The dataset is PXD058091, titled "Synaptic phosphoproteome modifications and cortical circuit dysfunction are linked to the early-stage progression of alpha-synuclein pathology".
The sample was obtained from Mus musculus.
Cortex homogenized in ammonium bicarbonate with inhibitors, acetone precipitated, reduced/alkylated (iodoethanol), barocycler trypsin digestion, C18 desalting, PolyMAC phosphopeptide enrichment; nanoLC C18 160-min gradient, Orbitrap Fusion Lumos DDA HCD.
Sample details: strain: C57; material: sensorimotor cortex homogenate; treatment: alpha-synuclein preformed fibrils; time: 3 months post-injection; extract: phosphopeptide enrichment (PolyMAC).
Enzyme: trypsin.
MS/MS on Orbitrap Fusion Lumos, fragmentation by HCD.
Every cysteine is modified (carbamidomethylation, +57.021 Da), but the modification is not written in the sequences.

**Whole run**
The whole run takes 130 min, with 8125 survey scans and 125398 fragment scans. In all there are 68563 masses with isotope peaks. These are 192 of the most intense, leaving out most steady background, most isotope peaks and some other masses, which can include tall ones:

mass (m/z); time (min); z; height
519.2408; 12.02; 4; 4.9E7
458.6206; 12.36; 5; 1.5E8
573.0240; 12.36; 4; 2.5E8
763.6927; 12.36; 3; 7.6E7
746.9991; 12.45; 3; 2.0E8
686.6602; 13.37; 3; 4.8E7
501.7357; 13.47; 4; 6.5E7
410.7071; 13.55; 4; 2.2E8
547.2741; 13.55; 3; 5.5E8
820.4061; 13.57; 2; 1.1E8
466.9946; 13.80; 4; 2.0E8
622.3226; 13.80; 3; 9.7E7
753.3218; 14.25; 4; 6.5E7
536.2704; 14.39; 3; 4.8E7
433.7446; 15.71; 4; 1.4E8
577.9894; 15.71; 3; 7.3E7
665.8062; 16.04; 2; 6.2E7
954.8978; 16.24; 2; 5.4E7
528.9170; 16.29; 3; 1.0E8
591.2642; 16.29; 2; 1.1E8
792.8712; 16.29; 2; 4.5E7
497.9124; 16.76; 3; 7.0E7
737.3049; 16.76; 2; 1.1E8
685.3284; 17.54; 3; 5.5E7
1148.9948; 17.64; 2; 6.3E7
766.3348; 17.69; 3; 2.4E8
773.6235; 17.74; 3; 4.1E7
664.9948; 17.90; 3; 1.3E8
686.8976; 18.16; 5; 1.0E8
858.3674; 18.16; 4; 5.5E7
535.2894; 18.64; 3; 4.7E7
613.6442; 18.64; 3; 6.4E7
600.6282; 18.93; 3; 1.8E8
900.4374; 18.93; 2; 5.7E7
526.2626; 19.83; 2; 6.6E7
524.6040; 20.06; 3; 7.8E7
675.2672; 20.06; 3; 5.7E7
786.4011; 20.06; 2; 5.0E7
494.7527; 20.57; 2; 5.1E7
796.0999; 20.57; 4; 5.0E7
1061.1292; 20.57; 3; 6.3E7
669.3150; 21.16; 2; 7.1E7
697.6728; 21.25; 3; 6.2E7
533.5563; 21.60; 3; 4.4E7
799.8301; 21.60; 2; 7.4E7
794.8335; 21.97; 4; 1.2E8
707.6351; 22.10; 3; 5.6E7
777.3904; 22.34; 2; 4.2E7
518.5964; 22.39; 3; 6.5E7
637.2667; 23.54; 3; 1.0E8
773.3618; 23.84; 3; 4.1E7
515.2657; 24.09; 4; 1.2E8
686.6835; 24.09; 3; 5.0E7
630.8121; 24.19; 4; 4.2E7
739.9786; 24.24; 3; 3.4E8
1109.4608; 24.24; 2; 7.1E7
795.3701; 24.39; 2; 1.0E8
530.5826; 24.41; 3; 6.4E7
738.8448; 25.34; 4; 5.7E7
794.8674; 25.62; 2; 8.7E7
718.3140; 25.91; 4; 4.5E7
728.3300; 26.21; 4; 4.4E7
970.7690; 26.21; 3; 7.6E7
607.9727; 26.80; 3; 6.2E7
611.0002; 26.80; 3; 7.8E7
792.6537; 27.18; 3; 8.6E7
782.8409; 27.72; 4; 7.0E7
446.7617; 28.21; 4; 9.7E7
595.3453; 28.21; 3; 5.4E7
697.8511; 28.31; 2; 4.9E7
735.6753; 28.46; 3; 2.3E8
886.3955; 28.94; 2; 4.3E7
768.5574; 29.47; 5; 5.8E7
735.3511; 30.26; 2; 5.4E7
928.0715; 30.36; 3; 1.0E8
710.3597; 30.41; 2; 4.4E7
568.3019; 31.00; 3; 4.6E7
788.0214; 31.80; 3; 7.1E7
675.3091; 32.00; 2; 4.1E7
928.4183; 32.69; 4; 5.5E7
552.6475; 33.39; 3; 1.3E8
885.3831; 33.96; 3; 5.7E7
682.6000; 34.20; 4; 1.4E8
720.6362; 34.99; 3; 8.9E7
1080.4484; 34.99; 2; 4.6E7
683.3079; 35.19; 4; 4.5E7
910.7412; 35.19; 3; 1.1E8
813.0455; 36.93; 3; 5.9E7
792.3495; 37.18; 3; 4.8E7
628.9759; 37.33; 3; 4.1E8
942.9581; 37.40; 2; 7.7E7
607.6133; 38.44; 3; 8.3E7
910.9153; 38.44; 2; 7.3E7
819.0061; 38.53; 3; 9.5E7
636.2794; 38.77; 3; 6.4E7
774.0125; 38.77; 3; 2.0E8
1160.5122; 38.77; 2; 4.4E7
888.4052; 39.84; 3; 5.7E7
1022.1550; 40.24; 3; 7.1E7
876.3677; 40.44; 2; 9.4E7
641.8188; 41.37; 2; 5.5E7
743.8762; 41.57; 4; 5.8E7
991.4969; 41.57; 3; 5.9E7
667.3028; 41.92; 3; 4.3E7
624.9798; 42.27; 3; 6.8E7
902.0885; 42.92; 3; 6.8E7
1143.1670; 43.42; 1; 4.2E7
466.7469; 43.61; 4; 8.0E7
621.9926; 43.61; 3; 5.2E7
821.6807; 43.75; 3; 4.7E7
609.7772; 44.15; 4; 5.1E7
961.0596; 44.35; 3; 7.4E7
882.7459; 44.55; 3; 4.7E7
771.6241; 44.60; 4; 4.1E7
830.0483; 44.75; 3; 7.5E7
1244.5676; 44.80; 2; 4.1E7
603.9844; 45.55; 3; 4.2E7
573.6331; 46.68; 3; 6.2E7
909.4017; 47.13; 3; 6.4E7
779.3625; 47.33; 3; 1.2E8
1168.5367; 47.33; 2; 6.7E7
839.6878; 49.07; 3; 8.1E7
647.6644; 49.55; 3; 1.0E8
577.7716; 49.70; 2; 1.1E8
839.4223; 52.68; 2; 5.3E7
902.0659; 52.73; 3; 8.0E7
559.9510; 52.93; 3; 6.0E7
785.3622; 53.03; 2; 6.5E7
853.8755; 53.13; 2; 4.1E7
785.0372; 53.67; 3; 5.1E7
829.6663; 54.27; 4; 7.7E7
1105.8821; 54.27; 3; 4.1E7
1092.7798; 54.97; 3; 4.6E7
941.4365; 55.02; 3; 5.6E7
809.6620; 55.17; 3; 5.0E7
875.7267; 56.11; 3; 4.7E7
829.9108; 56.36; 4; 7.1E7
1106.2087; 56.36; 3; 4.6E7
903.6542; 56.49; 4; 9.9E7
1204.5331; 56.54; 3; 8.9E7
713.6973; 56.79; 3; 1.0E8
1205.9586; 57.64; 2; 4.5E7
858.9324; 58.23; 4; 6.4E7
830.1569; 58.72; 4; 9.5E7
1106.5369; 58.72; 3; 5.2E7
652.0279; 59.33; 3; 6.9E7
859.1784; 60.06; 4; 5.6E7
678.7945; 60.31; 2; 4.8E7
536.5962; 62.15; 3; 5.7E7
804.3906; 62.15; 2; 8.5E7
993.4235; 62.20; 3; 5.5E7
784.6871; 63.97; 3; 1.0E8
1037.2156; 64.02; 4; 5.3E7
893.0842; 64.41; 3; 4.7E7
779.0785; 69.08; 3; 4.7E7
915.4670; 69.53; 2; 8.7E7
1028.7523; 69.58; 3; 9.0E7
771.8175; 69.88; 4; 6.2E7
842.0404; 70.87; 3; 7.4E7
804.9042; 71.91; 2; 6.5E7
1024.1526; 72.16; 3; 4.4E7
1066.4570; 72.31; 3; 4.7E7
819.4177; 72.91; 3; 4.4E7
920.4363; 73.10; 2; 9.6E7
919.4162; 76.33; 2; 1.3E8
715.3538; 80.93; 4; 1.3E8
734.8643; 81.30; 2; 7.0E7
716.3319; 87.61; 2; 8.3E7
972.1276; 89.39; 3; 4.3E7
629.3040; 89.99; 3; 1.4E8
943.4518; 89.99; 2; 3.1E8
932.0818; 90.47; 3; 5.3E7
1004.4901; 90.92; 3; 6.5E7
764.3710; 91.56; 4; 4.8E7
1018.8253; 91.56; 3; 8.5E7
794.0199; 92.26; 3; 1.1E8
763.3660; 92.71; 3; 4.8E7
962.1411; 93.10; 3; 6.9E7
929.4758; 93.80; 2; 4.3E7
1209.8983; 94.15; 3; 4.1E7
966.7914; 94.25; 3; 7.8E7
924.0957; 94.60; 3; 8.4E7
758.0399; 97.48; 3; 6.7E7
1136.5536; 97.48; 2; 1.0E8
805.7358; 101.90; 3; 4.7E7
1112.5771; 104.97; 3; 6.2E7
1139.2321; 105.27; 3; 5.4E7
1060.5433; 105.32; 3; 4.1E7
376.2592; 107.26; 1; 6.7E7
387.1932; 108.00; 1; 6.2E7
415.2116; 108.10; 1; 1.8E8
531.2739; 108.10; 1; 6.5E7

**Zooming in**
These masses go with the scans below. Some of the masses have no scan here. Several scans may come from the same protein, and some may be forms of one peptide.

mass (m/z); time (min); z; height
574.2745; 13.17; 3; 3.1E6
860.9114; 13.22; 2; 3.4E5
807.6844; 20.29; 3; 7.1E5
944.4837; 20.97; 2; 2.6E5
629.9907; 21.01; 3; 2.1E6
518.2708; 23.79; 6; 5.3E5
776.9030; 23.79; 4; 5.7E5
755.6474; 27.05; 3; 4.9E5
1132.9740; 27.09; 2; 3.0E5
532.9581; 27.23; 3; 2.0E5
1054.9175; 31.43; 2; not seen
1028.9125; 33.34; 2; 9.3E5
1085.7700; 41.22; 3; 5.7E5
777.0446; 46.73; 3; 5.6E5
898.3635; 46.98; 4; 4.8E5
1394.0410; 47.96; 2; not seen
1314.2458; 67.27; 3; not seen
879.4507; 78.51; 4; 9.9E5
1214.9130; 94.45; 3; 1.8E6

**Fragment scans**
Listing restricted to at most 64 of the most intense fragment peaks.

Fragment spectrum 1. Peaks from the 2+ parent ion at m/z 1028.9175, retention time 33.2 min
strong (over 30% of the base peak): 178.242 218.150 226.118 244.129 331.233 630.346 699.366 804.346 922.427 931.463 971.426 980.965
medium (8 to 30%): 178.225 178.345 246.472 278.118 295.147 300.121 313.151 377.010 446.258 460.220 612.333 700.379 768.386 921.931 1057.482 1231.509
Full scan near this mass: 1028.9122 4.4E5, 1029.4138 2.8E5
Peak annotations:
218.150	y2 +AK
331.233	y3 +L
446.258	y4 +D
630.346	y6 +PS
244.129	b2 +KD
612.333	y6-H2O
699.366	y7-H3PO4
226.118	b2-H2O
313.151	b3-H3PO4
460.220	b4-H3PO4
804.346	b7-H3PO4
300.121	internal PSD
Sequences that fit:
1. KDS(+79.97)FSQESSPSS(+79.97)PSDLAK (30%)
2. KDSFSQESS(+79.97)PSS(+79.97)PSDLAK (10%)
3. KDSFSQES(+79.97)SPSS(+79.97)PSDLAK (10%)
4. KDSFS(+79.97)QESSPSS(+79.97)PSDLAK (10%)
Source protein: Protein piccolo (Pclo, Q9QYX7), if the peptide is right

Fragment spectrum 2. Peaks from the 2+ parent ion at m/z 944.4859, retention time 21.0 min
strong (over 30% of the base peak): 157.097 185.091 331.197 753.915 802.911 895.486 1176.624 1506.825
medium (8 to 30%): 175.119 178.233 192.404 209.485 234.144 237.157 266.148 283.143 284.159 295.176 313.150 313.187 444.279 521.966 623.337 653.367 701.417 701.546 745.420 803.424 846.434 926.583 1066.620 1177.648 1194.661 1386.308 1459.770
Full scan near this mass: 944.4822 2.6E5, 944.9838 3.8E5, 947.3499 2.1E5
Peak annotations:
234.144	y2 +SK
331.197	y3 +P
444.279	y4 +L
701.417	y6 +KE
802.911	y14^2
185.091	b2 +SP
284.159	b3 +V
313.187	y3-H2O
1066.620	y10-H3PO4
1506.825	y14-H3PO4
753.915	y14-H3PO4^2
266.148	b3-H2O
157.097	a2
895.486	precursor-H3PO4^2
313.150	internal PSQ
Sequences that fit:
1. SPVPSQQAS(+79.97)PKKELPSK (99%)
Source protein: Protein piccolo (Pclo, Q9QYX7)

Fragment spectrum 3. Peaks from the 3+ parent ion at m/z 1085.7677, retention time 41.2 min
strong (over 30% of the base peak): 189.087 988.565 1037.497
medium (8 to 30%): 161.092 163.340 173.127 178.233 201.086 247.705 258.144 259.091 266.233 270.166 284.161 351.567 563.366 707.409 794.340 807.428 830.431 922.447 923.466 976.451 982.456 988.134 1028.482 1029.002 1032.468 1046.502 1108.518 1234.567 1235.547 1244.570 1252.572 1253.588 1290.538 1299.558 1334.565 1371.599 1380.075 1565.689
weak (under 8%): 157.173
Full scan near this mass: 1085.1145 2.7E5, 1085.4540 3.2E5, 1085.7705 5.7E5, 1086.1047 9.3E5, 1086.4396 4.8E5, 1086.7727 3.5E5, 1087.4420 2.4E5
Peak annotations: no ion series assigned
Sequences that fit: unassigned

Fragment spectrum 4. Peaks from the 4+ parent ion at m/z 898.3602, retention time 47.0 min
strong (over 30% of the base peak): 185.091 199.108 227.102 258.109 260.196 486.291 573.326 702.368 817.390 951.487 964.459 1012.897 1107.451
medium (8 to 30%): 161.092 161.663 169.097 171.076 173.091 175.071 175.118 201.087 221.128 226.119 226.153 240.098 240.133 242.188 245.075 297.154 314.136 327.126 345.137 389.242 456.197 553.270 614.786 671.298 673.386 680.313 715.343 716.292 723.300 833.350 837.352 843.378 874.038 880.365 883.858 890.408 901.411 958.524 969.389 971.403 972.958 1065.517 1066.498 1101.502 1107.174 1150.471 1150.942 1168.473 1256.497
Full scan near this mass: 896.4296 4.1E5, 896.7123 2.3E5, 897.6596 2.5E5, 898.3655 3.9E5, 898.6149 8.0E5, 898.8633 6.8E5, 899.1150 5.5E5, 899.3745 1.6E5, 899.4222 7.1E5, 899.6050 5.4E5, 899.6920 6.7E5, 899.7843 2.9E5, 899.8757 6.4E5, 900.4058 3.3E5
Peak annotations:
260.196	y2 +LK
389.242	y3 +E
486.291	y4 +P
573.326	y5 +S
702.368	y6 +E
817.390	y7 +D
964.459	y8 +F
1065.517	y9 +T
1168.473	y29^3
175.071	b2 +SS
242.188	y2-H2O
258.109	b3-H2O
345.137	b4-H2O
314.136	internal ESP
Sequences that fit:
1. SSTSFDDDAGRRHS(+79.97)WHDEDDETFDESPELK (35%)
2. SST(+79.97)SFDDDAGRRHSWHDEDDETFDESPELK (20%)
3. SSTS(+79.97)FDDDAGRRHSWHDEDDETFDESPELK (15%)
4. S(+79.97)STSFDDDAGRRHSWHDEDDETFDESPELK (10%)
Source protein: Protein piccolo (Pclo, Q9QYX7), if the peptide is right

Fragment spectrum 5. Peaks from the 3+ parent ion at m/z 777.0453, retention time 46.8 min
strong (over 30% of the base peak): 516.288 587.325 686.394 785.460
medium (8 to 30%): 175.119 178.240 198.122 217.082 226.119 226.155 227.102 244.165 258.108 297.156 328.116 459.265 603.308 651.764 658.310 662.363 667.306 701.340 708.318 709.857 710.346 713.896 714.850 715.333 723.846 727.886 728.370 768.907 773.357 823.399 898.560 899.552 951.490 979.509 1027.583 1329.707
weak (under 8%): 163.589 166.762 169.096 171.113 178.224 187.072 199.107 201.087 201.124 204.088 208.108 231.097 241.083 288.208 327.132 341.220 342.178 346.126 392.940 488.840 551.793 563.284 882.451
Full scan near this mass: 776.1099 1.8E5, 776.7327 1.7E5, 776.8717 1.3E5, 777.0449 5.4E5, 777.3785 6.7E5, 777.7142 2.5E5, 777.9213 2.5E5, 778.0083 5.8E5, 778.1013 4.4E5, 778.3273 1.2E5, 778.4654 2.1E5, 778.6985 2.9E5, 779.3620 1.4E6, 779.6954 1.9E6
Peak annotations:
175.119	y1 +R
288.208	y2 +L
459.265	y5 +GGG
516.288	y6 +G
587.325	y7 +A
686.394	y8 +V
785.460	y9 +V
898.560	y10 +L
1027.583	y11 +E
662.363	b5
651.764	b10^2
208.108	b3-H2O^2
667.306	b11-H3PO4^2
723.846	b12-H3PO4^2
171.113	internal VA
217.082	internal ES
231.097	internal ET
258.108	internal QE
328.116	internal ESE-H2O
346.126	internal ESE
Sequences that fit:
1. FRETKS(+79.97)QESEELVVAGGGGLR (55%)
2. FRETKSQES(+79.97)EELVVAGGGGLR (40%)
Source protein: Protein piccolo (Pclo, Q9QYX7)

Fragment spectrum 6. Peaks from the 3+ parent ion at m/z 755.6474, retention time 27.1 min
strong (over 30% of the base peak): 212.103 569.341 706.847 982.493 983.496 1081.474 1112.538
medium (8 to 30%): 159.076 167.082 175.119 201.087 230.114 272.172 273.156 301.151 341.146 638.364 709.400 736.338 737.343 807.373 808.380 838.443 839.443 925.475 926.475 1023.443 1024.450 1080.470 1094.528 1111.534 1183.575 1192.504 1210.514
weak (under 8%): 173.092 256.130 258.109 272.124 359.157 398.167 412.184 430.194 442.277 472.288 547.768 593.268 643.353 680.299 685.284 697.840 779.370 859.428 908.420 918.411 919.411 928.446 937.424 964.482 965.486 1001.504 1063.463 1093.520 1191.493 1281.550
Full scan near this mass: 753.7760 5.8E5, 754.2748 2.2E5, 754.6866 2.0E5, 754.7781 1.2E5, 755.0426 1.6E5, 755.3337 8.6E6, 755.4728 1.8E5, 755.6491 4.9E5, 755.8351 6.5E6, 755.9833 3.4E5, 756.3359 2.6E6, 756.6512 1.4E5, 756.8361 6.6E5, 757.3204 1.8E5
Peak annotations:
175.119	y1 +R
442.277	y4 +PVA
643.353	y6 +NS
859.428	y8 +SE
593.268	b5
680.299	b6 +S
779.370	b7 +V
908.420	b8 +E
1023.443	b9 +D
1024.450	b9 iso1
Sequences that fit:
1. RASYDSVEDS(+79.97)SESENSPVAR (45%)
2. RASYDSVEDSS(+79.97)ESENSPVAR (40%)
Source protein: Protein piccolo (Pclo, Q9QYX7)

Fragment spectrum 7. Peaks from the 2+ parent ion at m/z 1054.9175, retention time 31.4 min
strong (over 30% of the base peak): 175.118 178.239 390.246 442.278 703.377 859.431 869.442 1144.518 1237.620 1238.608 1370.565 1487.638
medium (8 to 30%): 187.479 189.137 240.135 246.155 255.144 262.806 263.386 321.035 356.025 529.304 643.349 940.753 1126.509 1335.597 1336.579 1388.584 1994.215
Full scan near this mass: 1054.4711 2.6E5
Peak annotations:
175.118	y1 +R
246.155	y2 +A
442.278	y4 +PV
529.304	y5 +S
643.349	y6 +N
859.431	y8 +SE
1144.518	y11-H3PO4
1388.584	y13-H3PO4
1487.638	y14-H3PO4
Sequences that fit:
1. ASYDSVEDS(+79.97)SESENSPVAR (50%)
2. ASYDSVEDSS(+79.97)ESENSPVAR (50%)
Source protein: Protein piccolo (Pclo, Q9QYX7)

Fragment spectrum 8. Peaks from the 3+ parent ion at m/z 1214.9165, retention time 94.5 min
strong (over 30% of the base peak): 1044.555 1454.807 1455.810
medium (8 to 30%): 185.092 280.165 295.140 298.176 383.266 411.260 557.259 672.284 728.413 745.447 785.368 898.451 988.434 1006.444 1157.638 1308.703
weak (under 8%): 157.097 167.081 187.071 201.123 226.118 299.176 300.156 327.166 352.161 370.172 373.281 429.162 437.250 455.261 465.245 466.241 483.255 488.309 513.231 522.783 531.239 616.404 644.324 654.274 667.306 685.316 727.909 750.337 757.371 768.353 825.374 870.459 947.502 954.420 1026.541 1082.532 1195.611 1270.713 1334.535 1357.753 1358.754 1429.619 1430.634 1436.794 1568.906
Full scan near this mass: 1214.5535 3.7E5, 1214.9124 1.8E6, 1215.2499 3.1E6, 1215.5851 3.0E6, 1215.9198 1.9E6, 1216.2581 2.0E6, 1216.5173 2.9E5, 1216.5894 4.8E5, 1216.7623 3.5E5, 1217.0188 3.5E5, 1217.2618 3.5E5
Peak annotations:
373.281	y3 +LLK
488.309	y4 +D
616.404	y5 +K
745.447	y6 +E
947.502	y8 +SD
1044.555	y9 +P
522.783	y9^2
1157.638	y10 +I
1270.713	y11 +L
1357.753	y12 +S
1454.807	y13 +P
727.909	y13^2
185.092	b2 +SP
370.172	b4 +QG
483.255	b5 +L
685.316	b7 +SD
1006.444	b10 +TGY
728.413	y6-NH3
1026.541	y9-H2O
1436.794	y13-H2O
167.081	b2-H2O
295.140	b3-H2O
352.161	b4-H2O
465.245	b5-H2O
667.306	b7-H2O
768.353	b8-H2O
825.374	b9-H2O
988.434	b10-H2O
1334.535	b14-H2O
157.097	a2
455.261	a5
187.071	internal GE
201.123	internal LS
226.118	internal PQ
280.165	internal IPS-H2O
298.176	internal IPS
300.156	internal LGE
411.260	internal IPSL
429.162	internal PSDE
557.259	internal PSDEK
672.284	internal PSDEKD
1358.754	y12 iso1
1455.810	y13 iso1
Sequences that fit:
1. SPQGLSDTGYSSDGISGS(+79.97)LGEIPSLIPSDEKDLLK (30%)
2. SPQGLSDTGYSSDGIS(+79.97)GSLGEIPSLIPSDEKDLLK (25%)
3. SPQGLSDTGYSS(+79.97)DGISGSLGEIPSLIPSDEKDLLK (25%)
4. SPQGLSDTGYS(+79.97)SDGISGSLGEIPSLIPSDEKDLLK (10%)
Source protein: Protein piccolo (Pclo, Q9QYX7)

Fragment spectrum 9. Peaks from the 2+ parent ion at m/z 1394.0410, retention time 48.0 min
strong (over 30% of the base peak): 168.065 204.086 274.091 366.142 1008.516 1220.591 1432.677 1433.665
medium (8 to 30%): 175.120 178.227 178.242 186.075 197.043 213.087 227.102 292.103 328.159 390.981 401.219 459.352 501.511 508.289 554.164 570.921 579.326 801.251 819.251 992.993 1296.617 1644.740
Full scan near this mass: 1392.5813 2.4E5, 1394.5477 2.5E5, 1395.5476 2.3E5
Peak annotations:
175.120	y1 +R
508.289	y4 +YVA
579.326	y5 +A
1008.516	y9
1220.591	y11 +PD
1432.677	y13 +PD
1644.740	y15 +PD
819.251	b7-H3PO4
Sequences that fit:
1. S(+79.97)CEEESDPEPDPDPDTQAEAYVAR (55%)
2. SCEEES(+79.97)DPEPDPDPDTQAEAYVAR (30%)
Source protein: F-box/WD repeat-containing protein 9 (Fbxw9, F8VPX2)

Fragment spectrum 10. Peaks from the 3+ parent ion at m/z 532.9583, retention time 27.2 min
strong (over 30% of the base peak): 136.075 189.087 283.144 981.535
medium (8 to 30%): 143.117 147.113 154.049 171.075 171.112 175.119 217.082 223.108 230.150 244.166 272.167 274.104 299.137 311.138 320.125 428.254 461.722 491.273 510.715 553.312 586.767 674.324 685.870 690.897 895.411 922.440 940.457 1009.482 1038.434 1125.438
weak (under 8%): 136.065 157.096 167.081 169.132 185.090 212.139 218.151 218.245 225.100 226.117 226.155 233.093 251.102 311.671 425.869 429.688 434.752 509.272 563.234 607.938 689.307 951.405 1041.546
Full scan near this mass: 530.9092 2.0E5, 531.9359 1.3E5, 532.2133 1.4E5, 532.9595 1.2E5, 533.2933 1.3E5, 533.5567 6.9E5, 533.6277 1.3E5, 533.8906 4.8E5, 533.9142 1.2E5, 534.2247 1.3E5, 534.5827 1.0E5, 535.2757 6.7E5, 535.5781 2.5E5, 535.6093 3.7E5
Peak annotations:
147.113	y1 +K
244.166	y2 +P
428.254	y4 +PS
981.535	y9
491.273	y9^2
690.897	y13^2
217.082	b2 +SE
274.104	b3 +G
226.155	y2-H2O
157.096	y3-H2O^2
189.087	a2
Sequences that fit:
1. SEGITKPSLQQPSPK (99%)
Source protein: Protein piccolo (Pclo, Q9QYX7)

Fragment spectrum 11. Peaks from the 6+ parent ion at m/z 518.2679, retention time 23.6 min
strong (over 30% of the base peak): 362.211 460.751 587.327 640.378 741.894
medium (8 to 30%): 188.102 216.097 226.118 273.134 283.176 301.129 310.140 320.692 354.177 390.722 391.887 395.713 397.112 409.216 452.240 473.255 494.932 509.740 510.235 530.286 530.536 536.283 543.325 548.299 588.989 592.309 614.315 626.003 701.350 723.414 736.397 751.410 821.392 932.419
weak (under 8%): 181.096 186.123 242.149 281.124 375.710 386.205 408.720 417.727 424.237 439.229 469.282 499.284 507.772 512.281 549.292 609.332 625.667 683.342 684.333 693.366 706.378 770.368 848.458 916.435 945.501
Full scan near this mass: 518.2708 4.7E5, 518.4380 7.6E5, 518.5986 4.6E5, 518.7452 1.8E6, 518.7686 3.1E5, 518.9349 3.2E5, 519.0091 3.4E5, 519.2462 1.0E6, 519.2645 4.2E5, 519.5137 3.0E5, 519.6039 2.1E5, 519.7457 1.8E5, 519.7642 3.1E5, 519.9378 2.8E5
Peak annotations:
587.327	y11^2
391.887	y11^3
693.366	y13^2 +PD
741.894	y14^2 +P
494.932	y14^3
588.989	y17^3 +PGK
386.205	b3 +KQE
499.284	b4 +L
614.315	b5 +D
701.350	b6 +S
916.435	b8 +SQ
530.286	y10-NH3^2
683.342	b6-H2O
770.368	b7-H2O
283.176	internal PGK
310.140	internal PPD
354.177	internal PQQ
592.309	internal PGKPPD
Sequences that fit:
1. KQELDSSQAPQQPGKPPDPGRPPQHGLSK (90%)
Source protein: Protein piccolo (Pclo, Q9QYX7)

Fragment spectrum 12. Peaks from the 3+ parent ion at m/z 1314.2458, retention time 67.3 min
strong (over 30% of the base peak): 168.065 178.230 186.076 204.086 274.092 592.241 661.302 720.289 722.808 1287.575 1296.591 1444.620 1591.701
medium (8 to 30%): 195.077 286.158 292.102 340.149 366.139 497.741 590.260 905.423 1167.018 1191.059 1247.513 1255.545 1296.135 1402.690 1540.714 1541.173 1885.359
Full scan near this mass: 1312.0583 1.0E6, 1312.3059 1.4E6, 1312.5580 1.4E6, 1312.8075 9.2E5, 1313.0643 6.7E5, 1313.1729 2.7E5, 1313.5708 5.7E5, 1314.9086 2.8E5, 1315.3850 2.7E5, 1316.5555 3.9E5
Peak annotations:
592.241	y4
720.289	y5 +Q
1444.620	y12
722.808	y12^2
1287.575	y23^2
1296.591	b25^2
905.423	y16-H3PO4^2
590.260	b5-H2O
661.302	b6-H2O
1296.135	b26-H3PO4^2
Sequences that fit:
1. MSLEFATGDSTQPNGGLSHTGT(+79.97)PKPPGVQMDQPCCR with an M+2 precursor (40%)
2. MS(+79.97)LEFATGDSTQPNGGLSHTGTPKPPGVQMDQPCCR with an M+2 precursor (10%)
Source protein: Endophilin-A1 (Sh3gl2, Q62420), if the peptide is right

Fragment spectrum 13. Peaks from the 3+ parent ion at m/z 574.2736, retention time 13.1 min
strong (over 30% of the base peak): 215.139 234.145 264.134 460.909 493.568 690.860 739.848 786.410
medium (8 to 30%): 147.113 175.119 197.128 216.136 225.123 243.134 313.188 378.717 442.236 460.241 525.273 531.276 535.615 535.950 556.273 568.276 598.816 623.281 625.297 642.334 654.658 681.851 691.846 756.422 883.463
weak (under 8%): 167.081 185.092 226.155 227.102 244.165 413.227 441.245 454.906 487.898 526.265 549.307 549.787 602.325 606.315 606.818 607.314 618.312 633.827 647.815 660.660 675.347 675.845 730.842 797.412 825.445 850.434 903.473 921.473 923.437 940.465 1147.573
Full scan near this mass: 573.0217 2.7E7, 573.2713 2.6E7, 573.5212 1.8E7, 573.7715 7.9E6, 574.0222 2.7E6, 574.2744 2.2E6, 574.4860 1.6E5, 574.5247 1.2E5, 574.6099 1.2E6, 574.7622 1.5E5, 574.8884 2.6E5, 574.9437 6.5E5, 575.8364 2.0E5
Peak annotations:
147.113	y1 +K
234.145	y2 +S
460.241	y4 +PE
531.276	y5 +A
756.422	y7 +PK
378.717	y7^2
739.848	y13^2
493.568	y13^3
243.134	b2 +EL
216.136	y2-H2O
825.445	y8-H3PO4
413.227	y8-H3PO4^2
940.465	y9-H3PO4
598.816	y11-H3PO4^2
690.860	y13-H3PO4^2
730.842	y13-H2O^2
225.123	b2-H2O
215.139	a2
568.276	precursor-H2O^3
167.081	internal PS-H2O
185.092	internal PS
226.155	internal PK
227.102	internal PE
313.188	internal PSK
441.245	internal PSKQ
556.273	internal PSKQD
Sequences that fit:
1. ELPSKQDS(+79.97)PKAPESK (90%)
Source protein: Protein piccolo (Pclo, Q9QYX7)

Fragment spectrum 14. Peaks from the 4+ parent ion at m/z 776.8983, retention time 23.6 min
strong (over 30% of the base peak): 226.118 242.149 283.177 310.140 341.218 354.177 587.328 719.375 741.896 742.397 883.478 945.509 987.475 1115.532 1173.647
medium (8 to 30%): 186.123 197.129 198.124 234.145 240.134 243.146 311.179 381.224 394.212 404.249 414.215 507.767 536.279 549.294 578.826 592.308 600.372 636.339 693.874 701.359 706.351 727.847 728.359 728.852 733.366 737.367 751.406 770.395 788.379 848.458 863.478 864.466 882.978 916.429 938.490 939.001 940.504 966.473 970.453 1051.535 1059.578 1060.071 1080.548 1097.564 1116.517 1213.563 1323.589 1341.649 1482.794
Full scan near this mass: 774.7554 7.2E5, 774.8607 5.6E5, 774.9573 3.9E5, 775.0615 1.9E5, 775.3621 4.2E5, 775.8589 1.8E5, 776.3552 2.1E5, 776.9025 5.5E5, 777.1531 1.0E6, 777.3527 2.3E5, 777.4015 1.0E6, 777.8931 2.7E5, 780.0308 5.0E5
The same neutral mass as scan 11, in a different charge state and at about the same time. The peaks in common include scan 11's b6, b8, y11^2 and y14^2.
Peak annotations:
234.145	y2 +SK
404.249	y4 +GL
863.478	y8
1173.647	y11 +PGR
587.328	y11^2
1482.794	y14 +PPD
741.896	y14^2
882.978	y17^2 +PGK
1059.578	y20^2 +PQQ
701.359	b6
788.379	b7 +S
916.429	b8 +Q
987.475	b9 +A
966.473	b18^2
578.826	y11-NH3^2
636.339	y12-NH3^2
733.366	y14-NH3^2
938.490	y18-NH3^2
240.134	b2-NH3
970.453	b9-NH3
283.177	internal PGK
310.140	internal PPD
354.177	internal PQQ
592.308	internal PGKPPD
742.397	y14^2 iso1
883.478	y17^2 iso1
1060.071	y20^2 iso1
Sequences that fit:
1. KQELDSSQAPQQPGKPPDPGRPPQHGLSK (90%)
Source protein: Protein piccolo (Pclo, Q9QYX7)

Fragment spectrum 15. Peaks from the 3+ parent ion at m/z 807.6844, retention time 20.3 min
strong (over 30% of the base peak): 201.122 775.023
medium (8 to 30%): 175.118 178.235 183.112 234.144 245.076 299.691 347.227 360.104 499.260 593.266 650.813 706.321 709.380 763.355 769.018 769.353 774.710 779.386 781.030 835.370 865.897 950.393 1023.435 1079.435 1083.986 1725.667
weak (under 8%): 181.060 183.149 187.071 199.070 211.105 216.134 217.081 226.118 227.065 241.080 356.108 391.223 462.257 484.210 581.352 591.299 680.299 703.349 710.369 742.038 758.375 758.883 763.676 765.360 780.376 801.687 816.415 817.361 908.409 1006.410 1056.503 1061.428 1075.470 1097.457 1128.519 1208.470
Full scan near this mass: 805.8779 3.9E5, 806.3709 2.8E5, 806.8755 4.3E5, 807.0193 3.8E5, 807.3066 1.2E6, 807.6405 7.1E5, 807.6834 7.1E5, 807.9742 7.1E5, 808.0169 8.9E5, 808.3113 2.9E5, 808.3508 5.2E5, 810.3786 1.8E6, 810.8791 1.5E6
Peak annotations:
175.118	y1 +R
299.691	y5^2
1097.457	y19^2
593.266	b5
680.299	b6 +S
908.409	b8 +VE
1023.435	b9 +D
581.352	y5-NH3
391.223	y7-H3PO4^2
499.260	y9-H3PO4^2
650.813	y12-H3PO4^2
865.897	y16-H3PO4^2
1083.986	y20-H3PO4^2
1006.410	b9-NH3
1725.667	b16-H3PO4
775.023	precursor-H3PO4^3
Sequences that fit:
1. RASYDSVEDSSESENS(+79.97)PVARR (95%)
Source protein: Protein piccolo (Pclo, Q9QYX7)

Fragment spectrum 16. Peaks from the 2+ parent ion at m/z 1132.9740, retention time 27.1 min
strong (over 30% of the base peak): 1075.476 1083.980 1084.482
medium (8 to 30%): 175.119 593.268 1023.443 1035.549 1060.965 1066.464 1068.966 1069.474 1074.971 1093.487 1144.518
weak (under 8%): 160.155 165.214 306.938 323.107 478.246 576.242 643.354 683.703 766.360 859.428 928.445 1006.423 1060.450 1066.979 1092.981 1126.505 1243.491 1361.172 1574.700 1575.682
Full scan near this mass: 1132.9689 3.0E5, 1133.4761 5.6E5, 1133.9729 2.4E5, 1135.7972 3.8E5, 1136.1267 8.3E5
Peak annotations:
175.119	y1 +R
643.354	y6
859.428	y8 +SE
478.246	b4
593.268	b5 +D
1023.443	b9
1144.518	y11-H3PO4
1574.700	y15-H3PO4
576.242	b5-NH3
1006.423	b9-NH3
1083.980	precursor-H3PO4^2
1084.482	precursor-H3PO4^2 iso1
Sequences that fit:
1. RASYDSVEDS(+79.97)SESENSPVAR (50%)
2. RASYDSVEDSS(+79.97)ESENSPVAR (40%)
Source protein: Protein piccolo (Pclo, Q9QYX7)

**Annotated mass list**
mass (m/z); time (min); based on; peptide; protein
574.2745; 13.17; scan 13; ELPSKQDS(+79.97)PKAPESK; Pclo
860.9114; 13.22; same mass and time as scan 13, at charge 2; ELPSKQDS(+79.97)PKAPESK; Pclo
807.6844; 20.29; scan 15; RASYDSVEDSSESENS(+79.97)PVARR; Pclo
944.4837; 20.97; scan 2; SPVPSQQAS(+79.97)PKKELPSK; Pclo
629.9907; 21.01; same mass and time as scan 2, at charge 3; SPVPSQQAS(+79.97)PKKELPSK; Pclo
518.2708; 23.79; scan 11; KQELDSSQAPQQPGKPPDPGRPPQHGLSK; Pclo
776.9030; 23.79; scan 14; KQELDSSQAPQQPGKPPDPGRPPQHGLSK; Pclo
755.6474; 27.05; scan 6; RASYDSVEDS(+79.97)SESENSPVAR (site uncertain); Pclo
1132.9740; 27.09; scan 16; RASYDSVEDS(+79.97)SESENSPVAR (site uncertain); Pclo
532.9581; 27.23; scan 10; SEGITKPSLQQPSPK; Pclo
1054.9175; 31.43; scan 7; ASYDSVEDS(+79.97)SESENSPVAR (site uncertain); Pclo
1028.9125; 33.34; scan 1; KDS(+79.97)FSQESSPSS(+79.97)PSDLAK (only a guess); Pclo, if the peptide is right
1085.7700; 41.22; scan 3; unassigned; -
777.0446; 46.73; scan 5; FRETKS(+79.97)QESEELVVAGGGGLR (site uncertain); Pclo
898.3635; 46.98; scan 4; SSTSFDDDAGRRHS(+79.97)WHDEDDETFDESPELK (only a guess); Pclo, if the peptide is right
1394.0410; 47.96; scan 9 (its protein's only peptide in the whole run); S(+79.97)CEEESDPEPDPDPDTQAEAYVAR (site uncertain); Fbxw9 (rests on one peptide)
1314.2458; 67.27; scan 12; MSLEFATGDSTQPNGGLSHTGT(+79.97)PKPPGVQMDQPCCR with an M+2 precursor (only a guess); Sh3gl2, if the peptide is right
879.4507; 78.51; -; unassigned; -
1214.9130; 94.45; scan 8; SPQGLSDTGYSSDGISGS(+79.97)LGEIPSLIPSDEKDLLK (site uncertain); Pclo

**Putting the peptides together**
- Scans 2, 5, 6, 7, 8, 10, 11, 13, 14, 15 and 16: 9 peptides of Protein piccolo (Pclo, Q9QYX7). These scans cover residues 81-109, 200-214, 617-643, 1292-1326, 1442-1462 and 1580-1600 of its 5068 residues. Scans 1 and 4 may belong here too.